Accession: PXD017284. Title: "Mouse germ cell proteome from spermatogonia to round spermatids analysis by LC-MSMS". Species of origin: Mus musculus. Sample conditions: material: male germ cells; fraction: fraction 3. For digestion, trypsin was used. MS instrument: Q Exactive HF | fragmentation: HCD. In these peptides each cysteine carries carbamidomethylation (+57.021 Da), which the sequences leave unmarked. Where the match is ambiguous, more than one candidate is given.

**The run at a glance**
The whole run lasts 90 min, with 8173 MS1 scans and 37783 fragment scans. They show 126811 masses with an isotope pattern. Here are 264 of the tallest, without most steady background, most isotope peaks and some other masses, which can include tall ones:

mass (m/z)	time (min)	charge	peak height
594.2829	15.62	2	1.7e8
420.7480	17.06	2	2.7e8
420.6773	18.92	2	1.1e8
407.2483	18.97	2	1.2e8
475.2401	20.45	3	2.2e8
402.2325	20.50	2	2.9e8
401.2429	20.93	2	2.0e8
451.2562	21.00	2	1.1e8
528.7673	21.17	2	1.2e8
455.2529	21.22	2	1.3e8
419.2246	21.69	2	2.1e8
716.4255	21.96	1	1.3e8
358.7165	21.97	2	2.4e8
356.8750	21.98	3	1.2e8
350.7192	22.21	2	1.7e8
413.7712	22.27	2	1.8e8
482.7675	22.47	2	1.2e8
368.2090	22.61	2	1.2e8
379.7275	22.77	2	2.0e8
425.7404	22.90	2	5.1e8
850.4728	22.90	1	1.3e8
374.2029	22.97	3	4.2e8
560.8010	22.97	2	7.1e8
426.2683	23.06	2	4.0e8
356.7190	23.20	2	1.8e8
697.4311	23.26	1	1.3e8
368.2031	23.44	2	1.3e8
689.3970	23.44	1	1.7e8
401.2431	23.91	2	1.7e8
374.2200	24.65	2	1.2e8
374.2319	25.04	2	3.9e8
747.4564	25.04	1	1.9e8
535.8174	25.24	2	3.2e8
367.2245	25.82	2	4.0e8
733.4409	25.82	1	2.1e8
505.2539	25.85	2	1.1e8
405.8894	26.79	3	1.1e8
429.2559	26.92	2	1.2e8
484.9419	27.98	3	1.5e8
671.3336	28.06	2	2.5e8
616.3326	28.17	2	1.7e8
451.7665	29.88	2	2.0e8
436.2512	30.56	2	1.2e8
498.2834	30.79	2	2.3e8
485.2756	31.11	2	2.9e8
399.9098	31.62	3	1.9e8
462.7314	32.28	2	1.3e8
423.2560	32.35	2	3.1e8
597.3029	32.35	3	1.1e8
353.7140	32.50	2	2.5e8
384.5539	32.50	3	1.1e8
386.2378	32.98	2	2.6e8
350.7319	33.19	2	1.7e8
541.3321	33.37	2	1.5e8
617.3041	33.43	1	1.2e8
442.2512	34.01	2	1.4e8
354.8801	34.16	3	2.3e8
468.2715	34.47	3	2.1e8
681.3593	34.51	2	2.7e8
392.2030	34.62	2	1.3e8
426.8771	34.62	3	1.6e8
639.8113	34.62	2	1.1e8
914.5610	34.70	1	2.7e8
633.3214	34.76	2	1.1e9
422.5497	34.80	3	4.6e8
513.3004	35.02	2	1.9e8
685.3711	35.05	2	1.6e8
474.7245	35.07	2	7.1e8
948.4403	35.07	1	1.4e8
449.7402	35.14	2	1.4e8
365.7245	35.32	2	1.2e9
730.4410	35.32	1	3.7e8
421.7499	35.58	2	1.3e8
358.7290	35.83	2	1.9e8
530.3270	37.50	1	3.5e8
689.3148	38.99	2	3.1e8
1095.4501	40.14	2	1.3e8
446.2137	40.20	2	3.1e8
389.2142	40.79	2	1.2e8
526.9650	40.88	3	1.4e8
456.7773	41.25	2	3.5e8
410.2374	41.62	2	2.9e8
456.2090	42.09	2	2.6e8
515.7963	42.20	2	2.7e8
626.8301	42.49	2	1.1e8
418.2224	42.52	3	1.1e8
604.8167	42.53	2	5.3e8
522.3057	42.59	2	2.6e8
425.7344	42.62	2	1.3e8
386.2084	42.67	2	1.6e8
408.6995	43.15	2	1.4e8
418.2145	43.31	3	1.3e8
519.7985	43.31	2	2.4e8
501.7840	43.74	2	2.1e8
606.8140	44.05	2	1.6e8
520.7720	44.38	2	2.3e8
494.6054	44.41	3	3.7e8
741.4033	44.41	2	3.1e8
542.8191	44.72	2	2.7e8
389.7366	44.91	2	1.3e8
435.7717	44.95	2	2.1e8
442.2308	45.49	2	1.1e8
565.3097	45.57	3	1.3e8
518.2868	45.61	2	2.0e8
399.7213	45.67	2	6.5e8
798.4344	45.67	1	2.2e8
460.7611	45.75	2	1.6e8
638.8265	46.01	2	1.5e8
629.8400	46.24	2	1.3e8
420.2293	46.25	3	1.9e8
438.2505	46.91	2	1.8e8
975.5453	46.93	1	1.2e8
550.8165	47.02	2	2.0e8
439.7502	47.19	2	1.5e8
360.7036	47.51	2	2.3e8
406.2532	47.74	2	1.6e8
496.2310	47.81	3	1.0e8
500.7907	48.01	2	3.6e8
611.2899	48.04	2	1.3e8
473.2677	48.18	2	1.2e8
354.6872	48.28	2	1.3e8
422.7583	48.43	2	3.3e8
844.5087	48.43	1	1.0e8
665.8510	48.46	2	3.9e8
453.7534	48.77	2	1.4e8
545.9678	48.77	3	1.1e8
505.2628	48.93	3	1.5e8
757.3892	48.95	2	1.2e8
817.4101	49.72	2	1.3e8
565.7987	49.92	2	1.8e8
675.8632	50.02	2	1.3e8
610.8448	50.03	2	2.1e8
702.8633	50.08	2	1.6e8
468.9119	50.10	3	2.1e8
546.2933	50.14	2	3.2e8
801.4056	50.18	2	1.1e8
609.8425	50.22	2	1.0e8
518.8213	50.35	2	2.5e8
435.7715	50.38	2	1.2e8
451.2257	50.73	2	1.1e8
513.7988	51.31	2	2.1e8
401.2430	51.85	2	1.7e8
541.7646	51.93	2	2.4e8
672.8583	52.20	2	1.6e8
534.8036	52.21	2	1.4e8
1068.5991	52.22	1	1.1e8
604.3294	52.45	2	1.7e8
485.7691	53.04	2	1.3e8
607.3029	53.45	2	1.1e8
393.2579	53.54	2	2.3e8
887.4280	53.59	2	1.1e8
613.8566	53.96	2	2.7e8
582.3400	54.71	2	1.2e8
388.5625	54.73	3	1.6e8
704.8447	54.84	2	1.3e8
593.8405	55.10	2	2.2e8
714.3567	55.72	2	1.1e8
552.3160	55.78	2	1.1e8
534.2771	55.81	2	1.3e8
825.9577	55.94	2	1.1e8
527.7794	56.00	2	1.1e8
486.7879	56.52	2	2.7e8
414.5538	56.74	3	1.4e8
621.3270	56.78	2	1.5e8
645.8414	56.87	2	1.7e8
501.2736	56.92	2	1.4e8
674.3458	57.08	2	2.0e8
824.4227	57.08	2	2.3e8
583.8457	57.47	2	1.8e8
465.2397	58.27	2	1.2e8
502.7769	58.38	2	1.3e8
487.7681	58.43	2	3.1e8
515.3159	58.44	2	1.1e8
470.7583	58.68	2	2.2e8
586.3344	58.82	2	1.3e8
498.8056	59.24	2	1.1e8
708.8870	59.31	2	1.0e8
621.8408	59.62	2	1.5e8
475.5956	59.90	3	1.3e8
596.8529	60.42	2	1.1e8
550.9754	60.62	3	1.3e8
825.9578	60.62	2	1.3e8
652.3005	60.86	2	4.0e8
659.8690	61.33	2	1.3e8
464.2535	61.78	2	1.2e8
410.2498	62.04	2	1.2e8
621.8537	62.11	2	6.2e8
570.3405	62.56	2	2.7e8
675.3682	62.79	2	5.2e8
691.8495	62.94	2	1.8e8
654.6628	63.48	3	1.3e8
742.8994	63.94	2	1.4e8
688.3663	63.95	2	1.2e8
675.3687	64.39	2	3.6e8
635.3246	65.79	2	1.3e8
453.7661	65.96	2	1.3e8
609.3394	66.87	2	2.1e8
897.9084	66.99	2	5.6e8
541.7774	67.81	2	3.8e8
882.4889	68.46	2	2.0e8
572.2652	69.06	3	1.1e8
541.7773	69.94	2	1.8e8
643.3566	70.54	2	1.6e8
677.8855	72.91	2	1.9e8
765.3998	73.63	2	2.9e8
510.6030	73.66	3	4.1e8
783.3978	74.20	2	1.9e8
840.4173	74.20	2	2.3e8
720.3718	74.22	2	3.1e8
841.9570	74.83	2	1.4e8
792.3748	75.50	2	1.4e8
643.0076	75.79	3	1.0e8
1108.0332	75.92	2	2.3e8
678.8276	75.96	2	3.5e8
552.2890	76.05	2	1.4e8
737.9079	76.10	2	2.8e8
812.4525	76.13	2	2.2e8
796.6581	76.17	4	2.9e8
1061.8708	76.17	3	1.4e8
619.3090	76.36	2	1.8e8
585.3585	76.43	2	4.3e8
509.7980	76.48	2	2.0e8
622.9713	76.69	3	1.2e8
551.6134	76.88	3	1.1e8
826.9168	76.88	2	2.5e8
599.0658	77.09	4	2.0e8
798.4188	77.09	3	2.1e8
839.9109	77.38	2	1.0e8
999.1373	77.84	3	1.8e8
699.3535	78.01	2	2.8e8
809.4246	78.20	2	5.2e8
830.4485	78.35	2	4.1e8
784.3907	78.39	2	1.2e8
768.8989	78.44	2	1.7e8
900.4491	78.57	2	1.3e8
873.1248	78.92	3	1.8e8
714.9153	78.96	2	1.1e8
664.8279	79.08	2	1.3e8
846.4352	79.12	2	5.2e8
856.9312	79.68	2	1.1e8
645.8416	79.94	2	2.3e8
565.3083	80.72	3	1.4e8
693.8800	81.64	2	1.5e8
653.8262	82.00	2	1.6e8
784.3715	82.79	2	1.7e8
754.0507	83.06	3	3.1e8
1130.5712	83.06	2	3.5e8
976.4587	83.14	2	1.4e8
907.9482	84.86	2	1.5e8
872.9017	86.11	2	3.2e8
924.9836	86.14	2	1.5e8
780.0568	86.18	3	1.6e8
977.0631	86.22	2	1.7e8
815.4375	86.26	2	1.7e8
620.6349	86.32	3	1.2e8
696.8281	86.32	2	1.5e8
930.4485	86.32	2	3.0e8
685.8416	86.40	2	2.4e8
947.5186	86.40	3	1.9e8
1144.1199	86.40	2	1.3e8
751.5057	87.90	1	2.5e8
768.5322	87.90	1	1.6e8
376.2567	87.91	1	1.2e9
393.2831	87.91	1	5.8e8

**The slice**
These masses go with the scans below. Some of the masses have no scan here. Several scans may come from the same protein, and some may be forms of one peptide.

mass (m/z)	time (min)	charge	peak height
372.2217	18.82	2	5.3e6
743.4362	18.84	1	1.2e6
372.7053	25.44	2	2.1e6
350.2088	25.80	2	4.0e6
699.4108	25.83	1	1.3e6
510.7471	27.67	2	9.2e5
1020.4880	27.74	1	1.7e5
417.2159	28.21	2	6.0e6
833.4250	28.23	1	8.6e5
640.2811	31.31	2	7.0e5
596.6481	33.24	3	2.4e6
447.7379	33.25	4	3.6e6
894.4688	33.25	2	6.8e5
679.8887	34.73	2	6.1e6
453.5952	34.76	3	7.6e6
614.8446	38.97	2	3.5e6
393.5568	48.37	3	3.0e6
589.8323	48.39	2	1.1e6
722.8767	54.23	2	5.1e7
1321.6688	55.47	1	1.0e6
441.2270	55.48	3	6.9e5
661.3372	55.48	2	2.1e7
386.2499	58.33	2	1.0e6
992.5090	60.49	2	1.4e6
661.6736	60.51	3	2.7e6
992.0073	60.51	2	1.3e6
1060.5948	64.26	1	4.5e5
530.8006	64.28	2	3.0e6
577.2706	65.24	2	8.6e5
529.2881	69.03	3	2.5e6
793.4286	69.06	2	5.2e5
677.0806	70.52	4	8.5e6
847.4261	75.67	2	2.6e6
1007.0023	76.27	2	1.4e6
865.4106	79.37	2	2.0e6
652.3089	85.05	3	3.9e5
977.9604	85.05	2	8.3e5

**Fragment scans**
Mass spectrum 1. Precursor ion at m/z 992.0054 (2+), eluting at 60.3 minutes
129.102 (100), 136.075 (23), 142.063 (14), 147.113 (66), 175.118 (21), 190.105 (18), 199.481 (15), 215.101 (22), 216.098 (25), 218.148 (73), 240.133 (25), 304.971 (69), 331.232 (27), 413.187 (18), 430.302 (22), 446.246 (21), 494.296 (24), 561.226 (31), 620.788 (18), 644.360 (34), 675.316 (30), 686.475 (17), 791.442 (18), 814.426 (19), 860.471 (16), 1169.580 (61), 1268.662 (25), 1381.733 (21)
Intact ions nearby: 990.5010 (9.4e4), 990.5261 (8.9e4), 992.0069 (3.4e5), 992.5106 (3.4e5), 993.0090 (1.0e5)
Likeliest peptide: KEENTLVQNYAAQYIAK
Confidence: high
Assigned peaks:
y1	147.11
y2	218.15
y3	331.23
y4	494.30
y10	1169.58
y11	1268.66
y12	1381.73
b7	814.43
y1-H2O	129.10
b2-H2O	240.13
int. NT	216.10
immonium Y	136.08

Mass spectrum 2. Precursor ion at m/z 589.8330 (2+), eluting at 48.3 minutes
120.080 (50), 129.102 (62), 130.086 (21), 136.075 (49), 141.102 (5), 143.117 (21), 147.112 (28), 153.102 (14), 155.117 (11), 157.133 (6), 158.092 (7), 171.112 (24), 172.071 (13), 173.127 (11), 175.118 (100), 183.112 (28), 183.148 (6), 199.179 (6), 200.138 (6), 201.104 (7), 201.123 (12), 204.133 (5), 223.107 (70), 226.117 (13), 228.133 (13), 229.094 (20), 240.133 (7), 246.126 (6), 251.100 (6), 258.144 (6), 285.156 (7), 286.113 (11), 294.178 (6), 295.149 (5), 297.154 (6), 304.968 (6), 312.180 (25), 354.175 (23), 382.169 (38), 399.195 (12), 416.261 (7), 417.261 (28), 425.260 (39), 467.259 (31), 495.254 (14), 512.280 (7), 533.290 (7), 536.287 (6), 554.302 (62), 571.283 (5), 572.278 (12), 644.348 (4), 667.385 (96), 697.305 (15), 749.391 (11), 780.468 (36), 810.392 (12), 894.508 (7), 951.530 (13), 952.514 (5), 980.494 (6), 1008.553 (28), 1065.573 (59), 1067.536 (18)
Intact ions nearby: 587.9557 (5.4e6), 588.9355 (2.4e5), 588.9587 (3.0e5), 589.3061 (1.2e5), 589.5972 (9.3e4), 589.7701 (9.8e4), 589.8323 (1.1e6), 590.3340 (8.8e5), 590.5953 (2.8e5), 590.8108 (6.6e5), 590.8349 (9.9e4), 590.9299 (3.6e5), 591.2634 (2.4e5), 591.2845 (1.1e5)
Likeliest peptide: LGGGNLLELHR
Confidence: very high
Assigned peaks:
y1	175.12
y2	312.18
y3	425.26
y4	554.30
y5	667.39
y6	780.47
y7	894.51
y8	951.53
y9	1008.55
y10	1065.57
y10(2+)	533.29
b2	171.11
b3	228.13
b4	285.16
b5	399.20
b6	512.28
y1-NH3	158.09
y2-NH3	295.15
y4-H2O	536.29
y8-H2O(2+)	467.26
b2-H2O	153.10
b5-NH3	382.17
b6-NH3	495.25
a2	143.12
a3	200.14
int. GN	172.07
int. GGN	229.09
int. GGGN	286.11

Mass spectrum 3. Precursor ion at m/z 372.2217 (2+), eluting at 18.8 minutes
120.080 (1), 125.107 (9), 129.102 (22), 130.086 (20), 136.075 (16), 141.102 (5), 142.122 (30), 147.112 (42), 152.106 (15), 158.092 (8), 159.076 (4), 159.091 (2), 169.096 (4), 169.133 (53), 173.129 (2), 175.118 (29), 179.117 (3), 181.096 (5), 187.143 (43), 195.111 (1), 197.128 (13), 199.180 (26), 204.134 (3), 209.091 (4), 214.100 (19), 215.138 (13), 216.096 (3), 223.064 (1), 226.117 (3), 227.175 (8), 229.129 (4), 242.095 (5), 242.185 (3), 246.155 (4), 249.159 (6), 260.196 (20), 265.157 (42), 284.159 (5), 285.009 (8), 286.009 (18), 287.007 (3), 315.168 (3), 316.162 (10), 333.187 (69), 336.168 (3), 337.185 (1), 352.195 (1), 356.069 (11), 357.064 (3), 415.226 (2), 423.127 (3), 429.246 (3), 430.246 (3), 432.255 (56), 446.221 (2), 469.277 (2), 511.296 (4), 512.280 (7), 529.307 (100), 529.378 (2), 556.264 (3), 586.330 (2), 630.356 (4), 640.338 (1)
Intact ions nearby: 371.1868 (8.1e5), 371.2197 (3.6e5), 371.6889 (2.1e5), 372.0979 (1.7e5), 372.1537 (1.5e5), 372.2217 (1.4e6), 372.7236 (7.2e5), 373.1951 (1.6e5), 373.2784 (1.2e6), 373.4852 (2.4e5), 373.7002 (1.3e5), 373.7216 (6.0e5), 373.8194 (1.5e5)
Likeliest peptide: LTPVSAR
Confidence: very high
Assigned peaks:
y1	175.12
y2	246.16
y3	333.19
y4	432.26
y5	529.31
y5(2+)	265.16
y6	630.36
b2	215.14
y1-NH3	158.09
y2-NH3	229.13
y3-NH3	316.16
y4-NH3	415.23
y5-H2O	511.30
y5-NH3	512.28
b2-H2O	197.13
a2	187.14
int. SA	159.08
int. PVS	284.16

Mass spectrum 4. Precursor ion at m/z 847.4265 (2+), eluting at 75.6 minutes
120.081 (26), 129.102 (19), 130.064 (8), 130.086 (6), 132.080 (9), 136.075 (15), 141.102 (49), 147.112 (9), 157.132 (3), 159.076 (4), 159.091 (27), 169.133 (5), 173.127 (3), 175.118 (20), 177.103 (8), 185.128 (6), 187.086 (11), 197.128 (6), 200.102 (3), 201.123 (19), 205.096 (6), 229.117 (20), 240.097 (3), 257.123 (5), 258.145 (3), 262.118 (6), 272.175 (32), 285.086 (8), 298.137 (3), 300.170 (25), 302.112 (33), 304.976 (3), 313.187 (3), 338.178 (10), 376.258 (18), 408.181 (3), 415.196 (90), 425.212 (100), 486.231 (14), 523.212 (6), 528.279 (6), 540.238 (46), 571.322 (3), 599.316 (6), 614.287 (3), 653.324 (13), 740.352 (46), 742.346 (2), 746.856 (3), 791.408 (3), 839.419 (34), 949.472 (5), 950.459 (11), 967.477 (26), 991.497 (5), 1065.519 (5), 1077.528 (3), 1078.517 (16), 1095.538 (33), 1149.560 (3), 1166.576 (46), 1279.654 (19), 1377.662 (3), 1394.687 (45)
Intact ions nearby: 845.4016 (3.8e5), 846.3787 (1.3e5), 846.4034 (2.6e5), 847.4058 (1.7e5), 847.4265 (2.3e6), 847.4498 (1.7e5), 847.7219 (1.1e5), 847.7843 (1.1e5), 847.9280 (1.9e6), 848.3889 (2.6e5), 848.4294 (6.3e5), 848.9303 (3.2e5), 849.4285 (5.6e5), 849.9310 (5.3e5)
Likeliest peptide: IWDLAQQVSLN[Deamidated]SYR
Confidence: very high
Assigned peaks:
y1	175.12
y2	338.18
y3	425.21
y4	540.24
y5	653.32
y6	740.35
y7	839.42
y8	967.48
y9	1095.54
y10	1166.58
y11	1279.65
y12	1394.69
b2	300.17
b3	415.20
b4	528.28
b5	599.32
y3-NH3	408.18
y4-NH3	523.21
y8-H2O	949.47
y8-NH3	950.46
y9-H2O	1077.53
y9-NH3	1078.52
y12-NH3	1377.66
a2	272.18
a5	571.32
int. LA-CO	157.13
int. SL-CO	173.13
int. LA	185.13
int. AQ	200.10
int. SL	201.12
int. DL	229.12
int. QQ	257.12
int. WD	302.11
int. LAQ	313.19
int. WDLA	486.23
immonium Y	136.08
immonium W	159.09

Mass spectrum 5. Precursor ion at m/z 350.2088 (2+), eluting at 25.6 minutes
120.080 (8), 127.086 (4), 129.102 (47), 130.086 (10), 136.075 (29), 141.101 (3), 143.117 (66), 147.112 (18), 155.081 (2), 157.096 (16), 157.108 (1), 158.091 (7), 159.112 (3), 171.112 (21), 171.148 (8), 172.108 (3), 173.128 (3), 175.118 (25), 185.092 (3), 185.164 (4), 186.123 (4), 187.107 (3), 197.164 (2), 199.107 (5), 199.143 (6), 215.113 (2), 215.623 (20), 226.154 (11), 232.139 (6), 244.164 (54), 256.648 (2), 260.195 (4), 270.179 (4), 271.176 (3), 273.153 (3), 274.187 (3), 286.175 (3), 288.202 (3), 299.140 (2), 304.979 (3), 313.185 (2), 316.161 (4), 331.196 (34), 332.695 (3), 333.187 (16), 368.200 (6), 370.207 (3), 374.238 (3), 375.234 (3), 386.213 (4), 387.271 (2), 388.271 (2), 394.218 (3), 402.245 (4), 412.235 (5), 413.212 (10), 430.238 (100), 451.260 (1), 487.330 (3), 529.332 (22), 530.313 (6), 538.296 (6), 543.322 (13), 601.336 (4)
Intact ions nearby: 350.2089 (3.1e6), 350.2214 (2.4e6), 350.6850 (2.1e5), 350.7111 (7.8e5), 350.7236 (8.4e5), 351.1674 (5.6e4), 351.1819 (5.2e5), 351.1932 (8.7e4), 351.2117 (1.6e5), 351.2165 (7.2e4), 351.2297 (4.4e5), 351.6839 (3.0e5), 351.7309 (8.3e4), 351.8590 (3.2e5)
Likeliest peptide: GVIPTGR
Confidence: very high
Assigned peaks:
y1	175.12
y2	232.14
y3	333.19
y4	430.24
y4(2+)	215.62
y5	543.32
b2	157.10
b3	270.18
y1-H2O	157.11
y1-NH3	158.09
y2-NH3	215.11
y3-NH3	316.16
y4-NH3	413.21
y6-NH3(2+)	313.19
a2	129.10
int. PT-CO	171.11
int. PT	199.11

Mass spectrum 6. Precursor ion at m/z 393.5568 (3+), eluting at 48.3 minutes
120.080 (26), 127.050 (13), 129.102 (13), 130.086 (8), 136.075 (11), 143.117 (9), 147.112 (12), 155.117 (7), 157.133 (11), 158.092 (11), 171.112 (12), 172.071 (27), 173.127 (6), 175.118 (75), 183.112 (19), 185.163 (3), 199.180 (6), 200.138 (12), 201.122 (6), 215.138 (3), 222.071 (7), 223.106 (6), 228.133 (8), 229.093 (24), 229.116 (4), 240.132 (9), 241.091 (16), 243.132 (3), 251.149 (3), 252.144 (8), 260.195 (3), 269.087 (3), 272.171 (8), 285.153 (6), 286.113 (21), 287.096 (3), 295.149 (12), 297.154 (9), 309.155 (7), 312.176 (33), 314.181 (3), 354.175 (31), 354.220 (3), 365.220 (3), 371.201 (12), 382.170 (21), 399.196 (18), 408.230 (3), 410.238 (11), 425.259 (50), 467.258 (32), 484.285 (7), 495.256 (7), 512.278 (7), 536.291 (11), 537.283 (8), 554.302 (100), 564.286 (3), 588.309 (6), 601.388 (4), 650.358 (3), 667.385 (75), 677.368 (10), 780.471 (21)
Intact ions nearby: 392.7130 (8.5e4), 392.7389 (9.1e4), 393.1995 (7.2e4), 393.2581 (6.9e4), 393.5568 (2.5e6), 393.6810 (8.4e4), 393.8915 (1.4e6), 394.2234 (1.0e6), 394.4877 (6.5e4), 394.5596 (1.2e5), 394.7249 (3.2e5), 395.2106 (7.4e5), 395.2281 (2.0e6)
The same neutral mass as scan 2, in a different charge state and at about the same time. Recurring here: scan 2's b5, b6, y1, y2, y3, y4, y5 and y6.
Likeliest peptide: LGGGNLLELHR
Confidence: very high
Assigned peaks:
y1	175.12
y2	312.18
y3	425.26
y4	554.30
y5	667.39
y6	780.47
b2	171.11
b3	228.13
b4	285.15
b5	399.20
b6	512.28
y1-NH3	158.09
y2-NH3	295.15
y3-NH3	408.23
y4-H2O	536.29
y5-NH3	650.36
b5-NH3	382.17
b6-NH3	495.26
a2	143.12
a3	200.14
a5	371.20
a6	484.29
int. GN	172.07
int. LE-CO	215.14
int. GGN	229.09
int. LE	243.13
int. LH	251.15
int. GGGN	286.11

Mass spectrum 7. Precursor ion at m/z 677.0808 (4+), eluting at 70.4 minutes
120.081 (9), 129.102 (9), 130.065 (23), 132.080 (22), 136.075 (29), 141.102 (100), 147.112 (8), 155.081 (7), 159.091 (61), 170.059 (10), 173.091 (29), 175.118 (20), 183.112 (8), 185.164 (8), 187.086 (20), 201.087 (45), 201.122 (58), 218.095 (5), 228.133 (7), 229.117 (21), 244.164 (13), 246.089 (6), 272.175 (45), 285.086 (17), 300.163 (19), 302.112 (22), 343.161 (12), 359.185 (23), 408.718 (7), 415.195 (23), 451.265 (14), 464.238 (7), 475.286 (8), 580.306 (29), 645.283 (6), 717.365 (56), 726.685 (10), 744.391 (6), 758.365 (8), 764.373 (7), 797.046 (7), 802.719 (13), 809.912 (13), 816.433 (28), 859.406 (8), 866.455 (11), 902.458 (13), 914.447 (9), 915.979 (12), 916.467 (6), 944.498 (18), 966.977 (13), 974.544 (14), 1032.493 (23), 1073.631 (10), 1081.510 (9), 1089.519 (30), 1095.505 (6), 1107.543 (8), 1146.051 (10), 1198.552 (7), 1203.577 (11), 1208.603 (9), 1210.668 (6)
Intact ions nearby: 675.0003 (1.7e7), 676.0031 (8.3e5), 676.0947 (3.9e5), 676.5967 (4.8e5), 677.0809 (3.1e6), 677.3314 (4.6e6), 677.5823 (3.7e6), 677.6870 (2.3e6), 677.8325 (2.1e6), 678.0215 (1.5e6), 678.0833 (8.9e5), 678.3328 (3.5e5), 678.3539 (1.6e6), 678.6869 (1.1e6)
Likeliest peptide: IWDLNMENRPVETYQVHEYLR
Confidence: very high
Assigned peaks:
y1	175.12
y3	451.27
y4	580.31
y5	717.37
y5(2+)	359.19
y6	816.43
y6(2+)	408.72
y7	944.50
y8	1107.54
y9	1208.60
y14(2+)	902.46
y15(2+)	966.98
y16(2+)	1032.49
y17(2+)	1089.52
y17(3+)	726.69
y18(2+)	1146.05
y18(3+)	764.37
y19(2+)	1203.58
y19(3+)	802.72
b3	415.20
y7-NH3(2+)	464.24
a2	272.18
int. DL-CO	201.12
int. NM-CO	218.10
int. LN	228.13
int. DL	229.12
int. NM	246.09
int. WD	302.11
int. DLN	343.16
immonium Y	136.08
immonium W	159.09

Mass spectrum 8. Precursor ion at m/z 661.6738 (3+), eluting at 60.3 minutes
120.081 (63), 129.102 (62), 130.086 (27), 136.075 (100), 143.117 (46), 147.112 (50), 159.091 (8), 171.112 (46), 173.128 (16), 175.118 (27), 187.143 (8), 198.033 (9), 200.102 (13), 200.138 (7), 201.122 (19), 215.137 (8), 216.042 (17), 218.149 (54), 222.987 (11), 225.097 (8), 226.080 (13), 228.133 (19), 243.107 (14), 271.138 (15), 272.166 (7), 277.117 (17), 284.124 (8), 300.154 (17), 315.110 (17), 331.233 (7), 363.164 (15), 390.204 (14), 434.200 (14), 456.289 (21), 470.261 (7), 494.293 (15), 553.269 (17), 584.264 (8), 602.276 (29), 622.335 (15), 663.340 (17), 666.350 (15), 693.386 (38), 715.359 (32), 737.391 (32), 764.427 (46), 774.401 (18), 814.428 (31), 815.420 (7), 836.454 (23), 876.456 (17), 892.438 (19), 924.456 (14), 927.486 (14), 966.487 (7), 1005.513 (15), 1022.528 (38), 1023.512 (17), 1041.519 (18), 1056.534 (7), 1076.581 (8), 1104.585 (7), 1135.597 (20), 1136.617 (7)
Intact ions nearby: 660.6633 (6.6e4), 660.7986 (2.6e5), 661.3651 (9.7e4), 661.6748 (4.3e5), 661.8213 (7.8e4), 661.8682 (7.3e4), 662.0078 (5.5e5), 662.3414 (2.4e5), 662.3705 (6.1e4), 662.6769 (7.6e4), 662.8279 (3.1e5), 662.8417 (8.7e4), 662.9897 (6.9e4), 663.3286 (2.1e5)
The same neutral mass as scan 1, at another charge and at about the same time. The peaks in common include scan 1's b7, y1, y2, y3 and y4.
Likeliest peptide: KEENTLVQNYAAQYIAK
Confidence: very high
Assigned peaks:
y1	147.11
y2	218.15
y3	331.23
y4	494.29
y6	693.39
y7	764.43
y8	927.49
b5	602.28
b6	715.36
b7	814.43
b9	1056.53
y1-H2O	129.10
y1-NH3	130.09
y2-H2O	200.14
y2-NH3	201.12
b5-H2O	584.26
int. AAQ	271.14
int. AQY	363.16
int. YAAQ	434.20
immonium Y	136.08

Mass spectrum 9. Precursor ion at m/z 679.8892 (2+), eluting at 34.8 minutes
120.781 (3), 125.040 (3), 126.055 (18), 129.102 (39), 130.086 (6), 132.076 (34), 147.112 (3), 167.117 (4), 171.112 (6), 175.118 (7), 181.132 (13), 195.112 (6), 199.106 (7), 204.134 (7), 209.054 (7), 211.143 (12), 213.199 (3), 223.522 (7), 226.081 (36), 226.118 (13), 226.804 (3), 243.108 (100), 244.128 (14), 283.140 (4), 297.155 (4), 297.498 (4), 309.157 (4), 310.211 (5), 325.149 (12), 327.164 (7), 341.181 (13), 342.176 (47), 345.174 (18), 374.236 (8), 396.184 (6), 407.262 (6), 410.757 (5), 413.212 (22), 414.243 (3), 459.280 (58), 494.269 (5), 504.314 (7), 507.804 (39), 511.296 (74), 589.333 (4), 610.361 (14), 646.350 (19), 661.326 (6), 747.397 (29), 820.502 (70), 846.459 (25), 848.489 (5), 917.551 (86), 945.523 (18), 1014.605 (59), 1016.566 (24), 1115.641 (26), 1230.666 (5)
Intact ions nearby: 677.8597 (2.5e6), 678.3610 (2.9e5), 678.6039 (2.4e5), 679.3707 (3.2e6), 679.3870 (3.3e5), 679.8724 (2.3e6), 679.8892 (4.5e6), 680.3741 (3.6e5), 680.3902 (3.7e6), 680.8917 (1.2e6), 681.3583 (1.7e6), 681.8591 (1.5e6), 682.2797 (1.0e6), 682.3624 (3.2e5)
Likeliest peptide: KDTPPPLVPPAAR
Confidence: very high
Assigned peaks:
y1	175.12
y4	414.24
y5	511.30
y6	610.36
y8	820.50
y8(2+)	410.76
y9	917.55
y9(2+)	459.28
y10	1014.61
y10(2+)	507.80
y11	1115.64
y12	1230.67
b2	244.13
b3	345.17
b8	848.49
b9	945.52
y5-NH3	494.27
b2-H2O	226.12
b3-H2O	327.16
int. PP-CO	167.12
int. TP-CO	171.11
int. PP	195.11
int. TP	199.11
int. PL	211.14
int. PLV	310.21
int. PPLV	407.26
int. PPPLV	504.31

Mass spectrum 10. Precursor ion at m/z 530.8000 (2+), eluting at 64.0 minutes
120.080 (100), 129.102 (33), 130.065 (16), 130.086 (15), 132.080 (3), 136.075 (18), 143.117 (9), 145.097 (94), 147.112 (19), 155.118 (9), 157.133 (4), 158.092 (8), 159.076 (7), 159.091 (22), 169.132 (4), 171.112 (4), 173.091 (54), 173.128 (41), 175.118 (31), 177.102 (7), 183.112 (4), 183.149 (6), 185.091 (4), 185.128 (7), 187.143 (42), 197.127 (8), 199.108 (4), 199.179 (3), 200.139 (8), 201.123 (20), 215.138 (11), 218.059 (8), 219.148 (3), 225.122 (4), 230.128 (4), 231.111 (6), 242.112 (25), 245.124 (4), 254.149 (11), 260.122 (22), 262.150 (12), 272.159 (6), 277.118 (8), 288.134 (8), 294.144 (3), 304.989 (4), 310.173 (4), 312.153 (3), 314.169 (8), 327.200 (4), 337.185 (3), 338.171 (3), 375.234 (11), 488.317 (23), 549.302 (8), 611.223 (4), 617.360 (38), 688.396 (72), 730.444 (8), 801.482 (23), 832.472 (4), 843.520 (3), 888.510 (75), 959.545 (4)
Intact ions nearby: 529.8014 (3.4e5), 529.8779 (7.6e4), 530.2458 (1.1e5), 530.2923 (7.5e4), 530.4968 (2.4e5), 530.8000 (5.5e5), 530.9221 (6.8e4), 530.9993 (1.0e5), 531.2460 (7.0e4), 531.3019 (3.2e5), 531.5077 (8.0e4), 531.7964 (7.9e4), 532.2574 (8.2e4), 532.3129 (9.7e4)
Likeliest peptide: TASLAELISR
Confidence: very high
Assigned peaks:
y1	175.12
y2	262.15
y3	375.23
y4	488.32
y5	617.36
y6	688.40
y7	801.48
y8	888.51
y9	959.55
b2	173.09
b3	260.12
y1-NH3	158.09
y2-NH3	245.12
b3-H2O	242.11
a2	145.10
int. LA-CO	157.13
int. AS	159.08
int. SL-CO	173.13
int. SL-H2O	183.11
int. LA	185.13
int. SL	201.12
int. ASL-H2O	254.15
int. ASL	272.16
int. LAE	314.17

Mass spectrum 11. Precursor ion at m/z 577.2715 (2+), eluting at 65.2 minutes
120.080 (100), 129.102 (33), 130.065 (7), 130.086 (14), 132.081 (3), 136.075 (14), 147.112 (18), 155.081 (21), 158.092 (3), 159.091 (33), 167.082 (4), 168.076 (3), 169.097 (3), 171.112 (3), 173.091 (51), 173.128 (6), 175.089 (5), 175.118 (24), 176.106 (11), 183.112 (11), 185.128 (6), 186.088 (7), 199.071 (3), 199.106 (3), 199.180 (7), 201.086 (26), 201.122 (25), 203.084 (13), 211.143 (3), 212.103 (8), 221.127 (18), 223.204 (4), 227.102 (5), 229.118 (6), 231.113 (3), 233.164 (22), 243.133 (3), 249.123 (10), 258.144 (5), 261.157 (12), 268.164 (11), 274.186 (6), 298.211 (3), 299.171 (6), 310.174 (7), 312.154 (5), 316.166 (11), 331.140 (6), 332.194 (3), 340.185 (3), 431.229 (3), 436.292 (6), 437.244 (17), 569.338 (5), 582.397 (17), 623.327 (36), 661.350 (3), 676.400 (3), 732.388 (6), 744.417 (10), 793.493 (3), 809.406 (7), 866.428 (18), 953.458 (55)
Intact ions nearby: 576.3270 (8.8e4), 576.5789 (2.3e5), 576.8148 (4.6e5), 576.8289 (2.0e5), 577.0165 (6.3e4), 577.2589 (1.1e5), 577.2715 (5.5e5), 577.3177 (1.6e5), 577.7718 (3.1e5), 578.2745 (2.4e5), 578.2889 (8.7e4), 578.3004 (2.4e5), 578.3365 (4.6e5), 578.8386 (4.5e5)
Likeliest peptide: AESGWWYVR
Confidence: very high
Assigned peaks:
y1	175.12
y2	274.19
y3	437.24
y4	623.33
y5	809.41
y6	866.43
y7	953.46
b2	201.09
y1-NH3	158.09
a2	173.09
int. SGW	331.14
immonium Y	136.08
immonium W	159.09

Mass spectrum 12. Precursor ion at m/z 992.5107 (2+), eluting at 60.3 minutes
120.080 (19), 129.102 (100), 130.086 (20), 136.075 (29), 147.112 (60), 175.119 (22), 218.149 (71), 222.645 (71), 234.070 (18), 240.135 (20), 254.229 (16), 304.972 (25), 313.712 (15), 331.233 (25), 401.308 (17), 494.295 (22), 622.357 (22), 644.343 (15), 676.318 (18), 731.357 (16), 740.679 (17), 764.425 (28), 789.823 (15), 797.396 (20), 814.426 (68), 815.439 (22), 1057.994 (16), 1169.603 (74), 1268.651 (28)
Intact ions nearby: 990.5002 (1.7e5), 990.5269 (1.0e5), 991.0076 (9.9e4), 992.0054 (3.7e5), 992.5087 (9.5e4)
Likeliest peptide: KEENTLVQNYAAQYIAK at M+1
Confidence: very high
Assigned peaks:
y1	147.11
y2	218.15
y3	331.23
y4	494.30
y5	622.36
y7	764.43
y10	1169.60
y11	1268.65
b7	814.43
y1-H2O	129.10
y1-NH3	130.09
b2-H2O	240.14
b7-NH3	797.40
immonium Y	136.08

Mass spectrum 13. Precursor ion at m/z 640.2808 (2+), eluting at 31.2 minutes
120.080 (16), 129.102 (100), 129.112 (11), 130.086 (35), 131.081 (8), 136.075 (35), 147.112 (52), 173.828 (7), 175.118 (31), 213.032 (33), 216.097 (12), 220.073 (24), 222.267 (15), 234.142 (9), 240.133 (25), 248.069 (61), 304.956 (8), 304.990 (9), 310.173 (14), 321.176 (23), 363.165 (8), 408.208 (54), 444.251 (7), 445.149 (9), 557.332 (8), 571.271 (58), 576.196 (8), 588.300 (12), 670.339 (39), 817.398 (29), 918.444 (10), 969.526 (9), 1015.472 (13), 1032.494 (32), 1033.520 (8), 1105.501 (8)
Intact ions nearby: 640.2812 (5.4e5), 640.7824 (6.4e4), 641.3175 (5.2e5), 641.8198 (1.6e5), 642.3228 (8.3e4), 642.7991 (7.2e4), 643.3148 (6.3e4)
Likeliest peptide: SCNTFVYSSSK
Confidence: very high
Assigned peaks:
y1	147.11
y2	234.14
y3	321.18
y4	408.21
y5	571.27
y6	670.34
y7	817.40
y8	918.44
y9	1032.49
b2	248.07
y1-H2O	129.10
y1-NH3	130.09
y9-NH3	1015.47
b4-H2O	445.15
a2	220.07
int. NT	216.10
int. NTF	363.17
immonium F	120.08
immonium Y	136.08

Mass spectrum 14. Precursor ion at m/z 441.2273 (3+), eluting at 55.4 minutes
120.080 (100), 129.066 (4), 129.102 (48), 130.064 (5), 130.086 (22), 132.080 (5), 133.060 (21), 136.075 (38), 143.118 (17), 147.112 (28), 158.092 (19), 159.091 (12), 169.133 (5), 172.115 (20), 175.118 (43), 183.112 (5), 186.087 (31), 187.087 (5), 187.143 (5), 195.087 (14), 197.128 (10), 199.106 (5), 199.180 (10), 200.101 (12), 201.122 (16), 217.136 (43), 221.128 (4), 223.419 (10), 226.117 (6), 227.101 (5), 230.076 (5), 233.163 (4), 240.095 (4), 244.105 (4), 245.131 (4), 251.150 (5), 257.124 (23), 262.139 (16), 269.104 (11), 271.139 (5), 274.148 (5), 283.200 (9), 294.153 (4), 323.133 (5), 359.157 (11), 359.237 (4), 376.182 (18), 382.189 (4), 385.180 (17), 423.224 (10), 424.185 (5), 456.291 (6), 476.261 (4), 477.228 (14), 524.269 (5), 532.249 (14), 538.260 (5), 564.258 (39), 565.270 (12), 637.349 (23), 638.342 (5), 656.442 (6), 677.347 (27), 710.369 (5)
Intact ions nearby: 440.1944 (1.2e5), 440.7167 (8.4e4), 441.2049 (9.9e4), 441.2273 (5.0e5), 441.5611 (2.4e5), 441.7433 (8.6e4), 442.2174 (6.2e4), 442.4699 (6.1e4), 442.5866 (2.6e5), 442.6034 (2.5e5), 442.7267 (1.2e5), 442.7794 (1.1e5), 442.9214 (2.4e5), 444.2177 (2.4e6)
Likeliest peptide: NAAQFLLSTNDK
Confidence: very high
Assigned peaks:
y1	147.11
y2	262.14
y3	376.18
y4	477.23
y5	564.26
y6	677.35
b2	186.09
b3	257.12
b4	385.18
b5	532.25
y1-H2O	129.10
y1-NH3	130.09
y3-NH3	359.16
b3-NH3	240.10
a2	158.09
int. LS-H2O	183.11
int. AQ	200.10
int. LS	201.12
int. ND	230.08
int. AAQ	271.14
immonium F	120.08

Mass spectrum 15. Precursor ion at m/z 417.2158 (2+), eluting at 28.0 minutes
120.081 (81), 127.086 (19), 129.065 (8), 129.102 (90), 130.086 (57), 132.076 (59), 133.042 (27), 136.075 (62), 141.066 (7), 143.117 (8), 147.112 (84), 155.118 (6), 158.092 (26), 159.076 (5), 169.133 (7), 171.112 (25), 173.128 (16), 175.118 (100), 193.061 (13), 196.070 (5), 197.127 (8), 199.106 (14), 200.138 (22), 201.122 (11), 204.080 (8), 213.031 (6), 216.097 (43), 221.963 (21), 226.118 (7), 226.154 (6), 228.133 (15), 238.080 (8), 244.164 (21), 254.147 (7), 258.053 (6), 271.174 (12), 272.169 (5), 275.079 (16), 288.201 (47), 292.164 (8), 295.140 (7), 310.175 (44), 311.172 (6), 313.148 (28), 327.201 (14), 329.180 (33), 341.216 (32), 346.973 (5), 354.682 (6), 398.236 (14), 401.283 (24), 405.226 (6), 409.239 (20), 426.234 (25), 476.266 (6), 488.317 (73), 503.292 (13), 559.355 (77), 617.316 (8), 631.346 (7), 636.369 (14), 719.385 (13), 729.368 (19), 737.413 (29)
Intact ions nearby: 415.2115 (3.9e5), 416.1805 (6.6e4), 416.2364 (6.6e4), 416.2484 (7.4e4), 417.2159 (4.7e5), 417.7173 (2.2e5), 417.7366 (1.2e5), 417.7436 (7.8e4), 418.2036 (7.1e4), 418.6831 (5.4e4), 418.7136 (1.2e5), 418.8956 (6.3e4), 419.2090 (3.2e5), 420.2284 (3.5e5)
Likeliest peptide: NCASLLR
Confidence: very high
Assigned peaks:
y1	175.12
y2	288.20
y3	401.28
y4	488.32
y5	559.36
y6	719.39
b2	275.08
y1-NH3	158.09
y2-NH3	271.17
b2-NH3	258.05
immonium C(cam)	133.04

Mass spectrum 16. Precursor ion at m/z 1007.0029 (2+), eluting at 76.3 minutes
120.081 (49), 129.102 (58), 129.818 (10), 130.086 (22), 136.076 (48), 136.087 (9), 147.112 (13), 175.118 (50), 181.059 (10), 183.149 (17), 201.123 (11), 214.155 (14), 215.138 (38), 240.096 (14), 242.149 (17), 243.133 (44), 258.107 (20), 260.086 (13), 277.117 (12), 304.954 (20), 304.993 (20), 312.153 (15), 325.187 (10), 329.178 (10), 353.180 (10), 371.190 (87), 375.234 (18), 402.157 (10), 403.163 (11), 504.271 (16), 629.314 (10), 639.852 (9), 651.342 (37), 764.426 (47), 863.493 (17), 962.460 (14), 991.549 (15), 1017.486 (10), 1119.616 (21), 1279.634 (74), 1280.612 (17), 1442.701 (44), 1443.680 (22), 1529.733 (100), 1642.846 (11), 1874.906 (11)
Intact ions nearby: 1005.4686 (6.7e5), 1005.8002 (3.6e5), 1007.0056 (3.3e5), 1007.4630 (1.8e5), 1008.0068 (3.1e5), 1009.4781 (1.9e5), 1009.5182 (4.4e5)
Likeliest peptide: IEQLSYCQQVLFETVR
Confidence: very high
Assigned peaks:
y1	175.12
y3	375.23
y4	504.27
y5	651.34
y6	764.43
y7	863.49
y8	991.55
y9	1119.62
y10	1279.63
y11	1442.70
y12	1529.73
b2	243.13
b3	371.19
b3-H2O	353.18
a2	215.14
int. LS	201.12
int. QL-CO	214.16
int. EQ-H2O	240.10
int. QL	242.15
int. EQ	258.11
int. FE	277.12
int. QLS	329.18
immonium F	120.08
immonium Y	136.08

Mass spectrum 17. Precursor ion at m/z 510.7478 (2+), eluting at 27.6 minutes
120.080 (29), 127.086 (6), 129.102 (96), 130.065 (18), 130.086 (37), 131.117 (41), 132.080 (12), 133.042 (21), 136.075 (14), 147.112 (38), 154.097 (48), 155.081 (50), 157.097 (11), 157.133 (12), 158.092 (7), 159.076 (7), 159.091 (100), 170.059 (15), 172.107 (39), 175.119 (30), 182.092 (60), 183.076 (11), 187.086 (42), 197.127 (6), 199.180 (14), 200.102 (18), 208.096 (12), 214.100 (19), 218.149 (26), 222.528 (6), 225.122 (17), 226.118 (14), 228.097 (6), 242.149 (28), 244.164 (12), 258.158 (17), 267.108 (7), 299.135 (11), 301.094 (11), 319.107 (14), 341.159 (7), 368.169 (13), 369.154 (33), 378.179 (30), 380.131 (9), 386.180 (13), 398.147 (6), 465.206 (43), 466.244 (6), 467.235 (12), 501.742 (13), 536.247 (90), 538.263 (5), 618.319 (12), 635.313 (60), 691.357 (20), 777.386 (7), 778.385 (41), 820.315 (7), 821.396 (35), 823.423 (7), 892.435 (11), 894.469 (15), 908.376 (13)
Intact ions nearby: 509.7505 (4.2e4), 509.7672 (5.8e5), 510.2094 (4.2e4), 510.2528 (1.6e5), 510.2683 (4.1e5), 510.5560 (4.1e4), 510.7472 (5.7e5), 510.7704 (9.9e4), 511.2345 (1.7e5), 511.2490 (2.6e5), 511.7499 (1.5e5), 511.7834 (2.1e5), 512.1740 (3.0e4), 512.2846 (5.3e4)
Likeliest peptide: QAWVASCAK
Confidence: very high
Assigned peaks:
y1	147.11
y2	218.15
y3	378.18
y4	465.21
y5	536.25
y6	635.31
y7	821.40
y8	892.44
b2	200.10
b3	386.18
y1-H2O	129.10
y1-NH3	130.09
b2-H2O	182.09
b2-NH3	183.08
b3-H2O	368.17
b3-NH3	369.15
b4-H2O	467.24
a2	172.11
precursor-H2O(2+)	501.74
int. AS	159.08
int. ASC-H2O	301.09
int. ASC	319.11
immonium C(cam)	133.04
immonium W	159.09

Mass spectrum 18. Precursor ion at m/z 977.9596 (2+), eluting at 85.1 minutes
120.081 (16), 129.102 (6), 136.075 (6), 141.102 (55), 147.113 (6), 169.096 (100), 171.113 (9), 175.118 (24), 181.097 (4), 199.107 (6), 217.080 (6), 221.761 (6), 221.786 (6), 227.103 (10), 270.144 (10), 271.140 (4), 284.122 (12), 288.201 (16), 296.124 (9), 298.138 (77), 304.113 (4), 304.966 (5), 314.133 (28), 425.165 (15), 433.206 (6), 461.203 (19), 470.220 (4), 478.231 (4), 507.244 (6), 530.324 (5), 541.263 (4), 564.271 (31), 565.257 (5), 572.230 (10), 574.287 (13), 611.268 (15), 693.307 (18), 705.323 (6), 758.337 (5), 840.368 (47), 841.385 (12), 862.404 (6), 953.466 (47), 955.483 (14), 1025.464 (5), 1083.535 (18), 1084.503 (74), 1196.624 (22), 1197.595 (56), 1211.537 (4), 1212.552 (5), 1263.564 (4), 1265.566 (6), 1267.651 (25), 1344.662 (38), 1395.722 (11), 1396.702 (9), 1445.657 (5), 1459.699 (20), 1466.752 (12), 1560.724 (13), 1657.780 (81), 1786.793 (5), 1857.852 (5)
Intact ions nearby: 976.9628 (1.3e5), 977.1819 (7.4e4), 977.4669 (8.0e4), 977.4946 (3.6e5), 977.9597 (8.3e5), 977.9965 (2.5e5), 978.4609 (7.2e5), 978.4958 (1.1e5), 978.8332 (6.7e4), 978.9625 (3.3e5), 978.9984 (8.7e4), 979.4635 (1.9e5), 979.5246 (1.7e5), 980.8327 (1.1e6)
Likeliest peptide: PAEPTDFLMLFEGSTSGR
Confidence: very high
Assigned peaks:
y1	175.12
y5	507.24
y6	564.27
y7	693.31
y8	840.37
y9	953.47
y10	1084.50
y11	1197.60
y12	1344.66
y13	1459.70
y14	1560.72
y15	1657.78
y17	1857.85
b2	169.10
b3	298.14
b6	611.27
b7	758.34
b5-H2O	478.23
a2	141.10
a3	270.14
int. PT-CO	171.11
int. PT-H2O	181.10
int. PT	199.11
int. TD	217.08
int. EP	227.10
int. PTD-H2O	296.12
int. PTD	314.13
int. PTDF	461.20
int. PTDFL	574.29
int. PTDFLM	705.32
immonium F	120.08

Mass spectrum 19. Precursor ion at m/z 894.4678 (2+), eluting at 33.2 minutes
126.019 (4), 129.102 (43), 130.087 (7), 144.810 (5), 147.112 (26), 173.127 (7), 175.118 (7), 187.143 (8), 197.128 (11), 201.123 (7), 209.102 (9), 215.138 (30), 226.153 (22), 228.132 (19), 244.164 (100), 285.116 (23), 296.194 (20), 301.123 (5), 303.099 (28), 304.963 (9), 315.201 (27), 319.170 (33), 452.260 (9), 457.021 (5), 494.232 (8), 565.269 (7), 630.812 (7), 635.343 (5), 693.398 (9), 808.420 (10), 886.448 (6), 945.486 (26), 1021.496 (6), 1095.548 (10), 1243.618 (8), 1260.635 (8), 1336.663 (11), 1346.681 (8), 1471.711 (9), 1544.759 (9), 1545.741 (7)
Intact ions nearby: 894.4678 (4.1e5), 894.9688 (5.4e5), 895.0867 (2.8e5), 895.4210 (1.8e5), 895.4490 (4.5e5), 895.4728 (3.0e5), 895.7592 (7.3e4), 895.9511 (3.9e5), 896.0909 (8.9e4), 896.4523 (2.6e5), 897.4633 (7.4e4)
Likeliest peptide: LTVQNSSLHDIQHAPK
Confidence: very high
Assigned peaks:
y1	147.11
y2	244.16
y3	315.20
y4	452.26
y6	693.40
y7	808.42
y8	945.49
y12	1346.68
b2	215.14
b10	1095.55
b12	1336.66
b14	1544.76
y1-H2O	129.10
y1-NH3	130.09
y2-H2O	226.15
b2-H2O	197.13
b3-H2O	296.19
a2	187.14
int. TV-CO	173.13
int. TV	201.12
int. HA	209.10
int. VQ	228.13
int. HDIQ	494.23

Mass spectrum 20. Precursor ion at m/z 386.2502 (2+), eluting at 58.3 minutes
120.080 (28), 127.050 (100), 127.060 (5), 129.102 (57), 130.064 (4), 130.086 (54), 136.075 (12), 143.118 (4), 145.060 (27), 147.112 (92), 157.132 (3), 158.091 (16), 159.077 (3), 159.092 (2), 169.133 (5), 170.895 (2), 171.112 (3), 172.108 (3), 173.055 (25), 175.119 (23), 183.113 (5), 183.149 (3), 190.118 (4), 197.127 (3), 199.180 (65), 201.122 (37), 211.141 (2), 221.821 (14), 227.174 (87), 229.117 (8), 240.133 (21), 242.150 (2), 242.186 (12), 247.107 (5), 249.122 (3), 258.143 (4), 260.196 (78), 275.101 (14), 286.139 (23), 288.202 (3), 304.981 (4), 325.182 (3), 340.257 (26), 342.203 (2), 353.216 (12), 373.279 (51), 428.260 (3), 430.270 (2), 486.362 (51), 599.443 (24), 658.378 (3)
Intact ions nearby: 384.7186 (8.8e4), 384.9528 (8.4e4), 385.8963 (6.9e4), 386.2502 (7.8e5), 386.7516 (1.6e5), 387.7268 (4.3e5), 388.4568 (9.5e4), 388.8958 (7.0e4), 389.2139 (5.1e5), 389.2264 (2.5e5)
Likeliest peptide: GDLLLLK
Confidence: very high
Assigned peaks:
y1	147.11
y2	260.20
y3	373.28
y4	486.36
y5	599.44
b2	173.06
b3	286.14
y1-H2O	129.10
y1-NH3	130.09
y2-H2O	242.19
a2	145.06
a3	258.14
int. LL-CO	199.18
int. DL-CO	201.12
int. LL	227.17
int. DL	229.12
int. LLL	340.26
int. DLL	342.20

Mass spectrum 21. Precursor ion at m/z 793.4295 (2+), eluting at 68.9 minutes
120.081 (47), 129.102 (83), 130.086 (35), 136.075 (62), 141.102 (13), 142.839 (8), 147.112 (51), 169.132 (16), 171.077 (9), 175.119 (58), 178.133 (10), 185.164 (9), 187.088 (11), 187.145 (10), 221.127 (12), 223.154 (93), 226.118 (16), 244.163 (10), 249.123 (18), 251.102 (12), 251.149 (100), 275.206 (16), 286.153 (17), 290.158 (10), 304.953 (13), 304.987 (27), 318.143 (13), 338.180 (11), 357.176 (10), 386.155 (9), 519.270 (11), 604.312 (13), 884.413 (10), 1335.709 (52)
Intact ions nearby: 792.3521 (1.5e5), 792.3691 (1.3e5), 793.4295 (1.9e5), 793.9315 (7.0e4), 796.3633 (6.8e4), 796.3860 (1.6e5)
Likeliest peptide: HLSFIDQLIEDKK
Confidence: high
Assigned peaks:
y1	147.11
y2	275.21
y4	519.27
y11	1335.71
b2	251.15
b3	338.18
y1-H2O	129.10
y1-NH3	130.09
a2	223.15
int. IDQ	357.18
immonium F	120.08

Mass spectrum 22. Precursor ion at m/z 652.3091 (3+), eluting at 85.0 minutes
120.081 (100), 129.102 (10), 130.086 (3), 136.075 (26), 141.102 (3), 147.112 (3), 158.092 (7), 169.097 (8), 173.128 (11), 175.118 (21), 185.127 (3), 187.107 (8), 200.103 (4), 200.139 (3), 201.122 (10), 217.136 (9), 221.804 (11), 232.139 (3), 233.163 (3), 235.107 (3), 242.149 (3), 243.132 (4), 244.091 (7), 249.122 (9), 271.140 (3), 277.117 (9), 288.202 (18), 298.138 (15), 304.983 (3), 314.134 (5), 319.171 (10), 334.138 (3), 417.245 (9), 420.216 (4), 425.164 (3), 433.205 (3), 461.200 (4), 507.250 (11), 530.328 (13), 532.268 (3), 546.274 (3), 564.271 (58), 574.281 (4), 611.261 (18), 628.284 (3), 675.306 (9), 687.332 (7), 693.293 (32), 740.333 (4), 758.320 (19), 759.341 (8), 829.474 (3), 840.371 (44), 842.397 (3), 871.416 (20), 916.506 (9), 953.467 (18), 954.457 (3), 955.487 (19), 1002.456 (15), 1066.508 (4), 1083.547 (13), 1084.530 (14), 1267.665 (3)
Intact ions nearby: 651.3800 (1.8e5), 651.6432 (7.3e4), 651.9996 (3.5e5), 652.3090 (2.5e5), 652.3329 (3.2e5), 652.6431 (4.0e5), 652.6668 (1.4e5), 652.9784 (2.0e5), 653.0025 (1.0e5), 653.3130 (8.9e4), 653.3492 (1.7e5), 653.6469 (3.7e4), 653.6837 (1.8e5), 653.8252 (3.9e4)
Same neutral mass as scan 18, at another charge and at about the same time. The peaks in common include that scan's b2, b3, b6, y1, y5, y6 and y9.
Likeliest peptide: PAEPTDFLMLFEGSTSGR
Confidence: very high
Assigned peaks:
y1	175.12
y2	232.14
y3	319.17
y4	420.22
y5	507.25
y6	564.27
y9	953.47
b2	169.10
b3	298.14
b6	611.26
b8	871.42
b9	1002.46
y1-NH3	158.09
y7-H2O	675.31
a2	141.10
int. FE-CO	249.12
int. FE	277.12
int. PTD	314.13
int. FEG	334.14
int. PTDF	461.20
int. PTDFL	574.28
immonium F	120.08

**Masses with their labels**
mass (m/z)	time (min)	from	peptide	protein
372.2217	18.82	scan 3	LTPVSAR	Cyp20a1
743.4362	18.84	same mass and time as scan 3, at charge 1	LTPVSAR	Cyp20a1
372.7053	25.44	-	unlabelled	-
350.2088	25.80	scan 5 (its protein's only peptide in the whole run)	GVIPTGR	Utp3 (rests on one peptide)
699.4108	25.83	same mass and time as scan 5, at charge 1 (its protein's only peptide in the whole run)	GVIPTGR	Utp3 (rests on one peptide)
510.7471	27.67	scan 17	QAWVASCAK	Cep131
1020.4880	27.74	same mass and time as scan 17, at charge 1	QAWVASCAK	Cep131
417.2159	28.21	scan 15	NCASLLR	Gatad2b
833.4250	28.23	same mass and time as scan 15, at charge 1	NCASLLR	Gatad2b
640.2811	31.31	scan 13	SCNTFVYSSSK	Ppp2r2a
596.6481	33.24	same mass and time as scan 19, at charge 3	LTVQNSSLHDIQHAPK	Btaf1
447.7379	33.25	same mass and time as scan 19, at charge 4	LTVQNSSLHDIQHAPK	Btaf1
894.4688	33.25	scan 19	LTVQNSSLHDIQHAPK	Btaf1
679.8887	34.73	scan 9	KDTPPPLVPPAAR	Wdr77
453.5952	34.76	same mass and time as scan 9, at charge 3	KDTPPPLVPPAAR	Wdr77
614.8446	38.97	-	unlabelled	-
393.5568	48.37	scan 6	LGGGNLLELHR	Cep131
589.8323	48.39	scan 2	LGGGNLLELHR	Cep131
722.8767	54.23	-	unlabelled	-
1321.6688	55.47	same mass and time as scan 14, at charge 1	NAAQFLLSTNDK	Ppp2r2a
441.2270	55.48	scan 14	NAAQFLLSTNDK	Ppp2r2a
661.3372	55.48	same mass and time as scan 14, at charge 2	NAAQFLLSTNDK	Ppp2r2a
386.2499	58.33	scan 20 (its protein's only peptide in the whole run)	GDLLLLK	Gtf3c2 (rests on one peptide)
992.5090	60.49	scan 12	KEENTLVQNYAAQYIAK at M+1	Btaf1
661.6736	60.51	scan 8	KEENTLVQNYAAQYIAK	Btaf1
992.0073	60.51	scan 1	KEENTLVQNYAAQYIAK	Btaf1
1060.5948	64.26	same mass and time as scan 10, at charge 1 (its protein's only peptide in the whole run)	TASLAELISR	Nlrp4f (or a close relative) (rests on one peptide)
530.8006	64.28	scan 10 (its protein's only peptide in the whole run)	TASLAELISR	Nlrp4f (or a close relative) (rests on one peptide)
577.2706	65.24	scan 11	AESGWWYVR	Sh3pxd2a
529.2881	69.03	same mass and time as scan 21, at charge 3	HLSFIDQLIEDKK	Cep131
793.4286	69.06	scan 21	HLSFIDQLIEDKK	Cep131
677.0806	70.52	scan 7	IWDLNMENRPVETYQVHEYLR	Ppp2r2a
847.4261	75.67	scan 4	IWDLAQQVSLN[Deamidated]SYR	Wdr77
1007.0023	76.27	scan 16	IEQLSYCQQVLFETVR	Cyp20a1
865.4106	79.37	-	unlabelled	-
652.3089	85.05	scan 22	PAEPTDFLMLFEGSTSGR	Cep131
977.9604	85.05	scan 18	PAEPTDFLMLFEGSTSGR	Cep131

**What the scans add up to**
- Scans 1, 8, 12 and 19: 2 peptides of B-TFIID TATA-box binding protein associated factor 1 (Btaf1, E9QAE3). These scans cover residues 886-902 and 1599-1614 of its 1848 residues.
- Scans 2, 6, 17, 18, 21 and 22: 4 peptides of Centrosomal protein of 131 kDa (Cep131, Q62036). These scans cover residues 92-109, 302-312, 607-619 and 844-852 of its 1060 residues.
- Scans 3 and 16: 2 peptides of Cytochrome P450 20A1 (Cyp20a1, Q8BKE6). These scans cover residues 320-335 and 339-345 of its 462 residues.
- Scans 4 and 9: 2 peptides of Methylosome protein WDR77 (Wdr77, Q99J09). These scans cover residues 3-15 and 151-164 of its 342 residues.
- Scans 7, 13 and 14: 3 peptides of Serine/threonine-protein phosphatase 2A 55 kDa regulatory subunit B alpha isoform (Ppp2r2a, Q6P1F6). These scans cover residues 106-117, 238-248 and 310-330 of its 447 residues.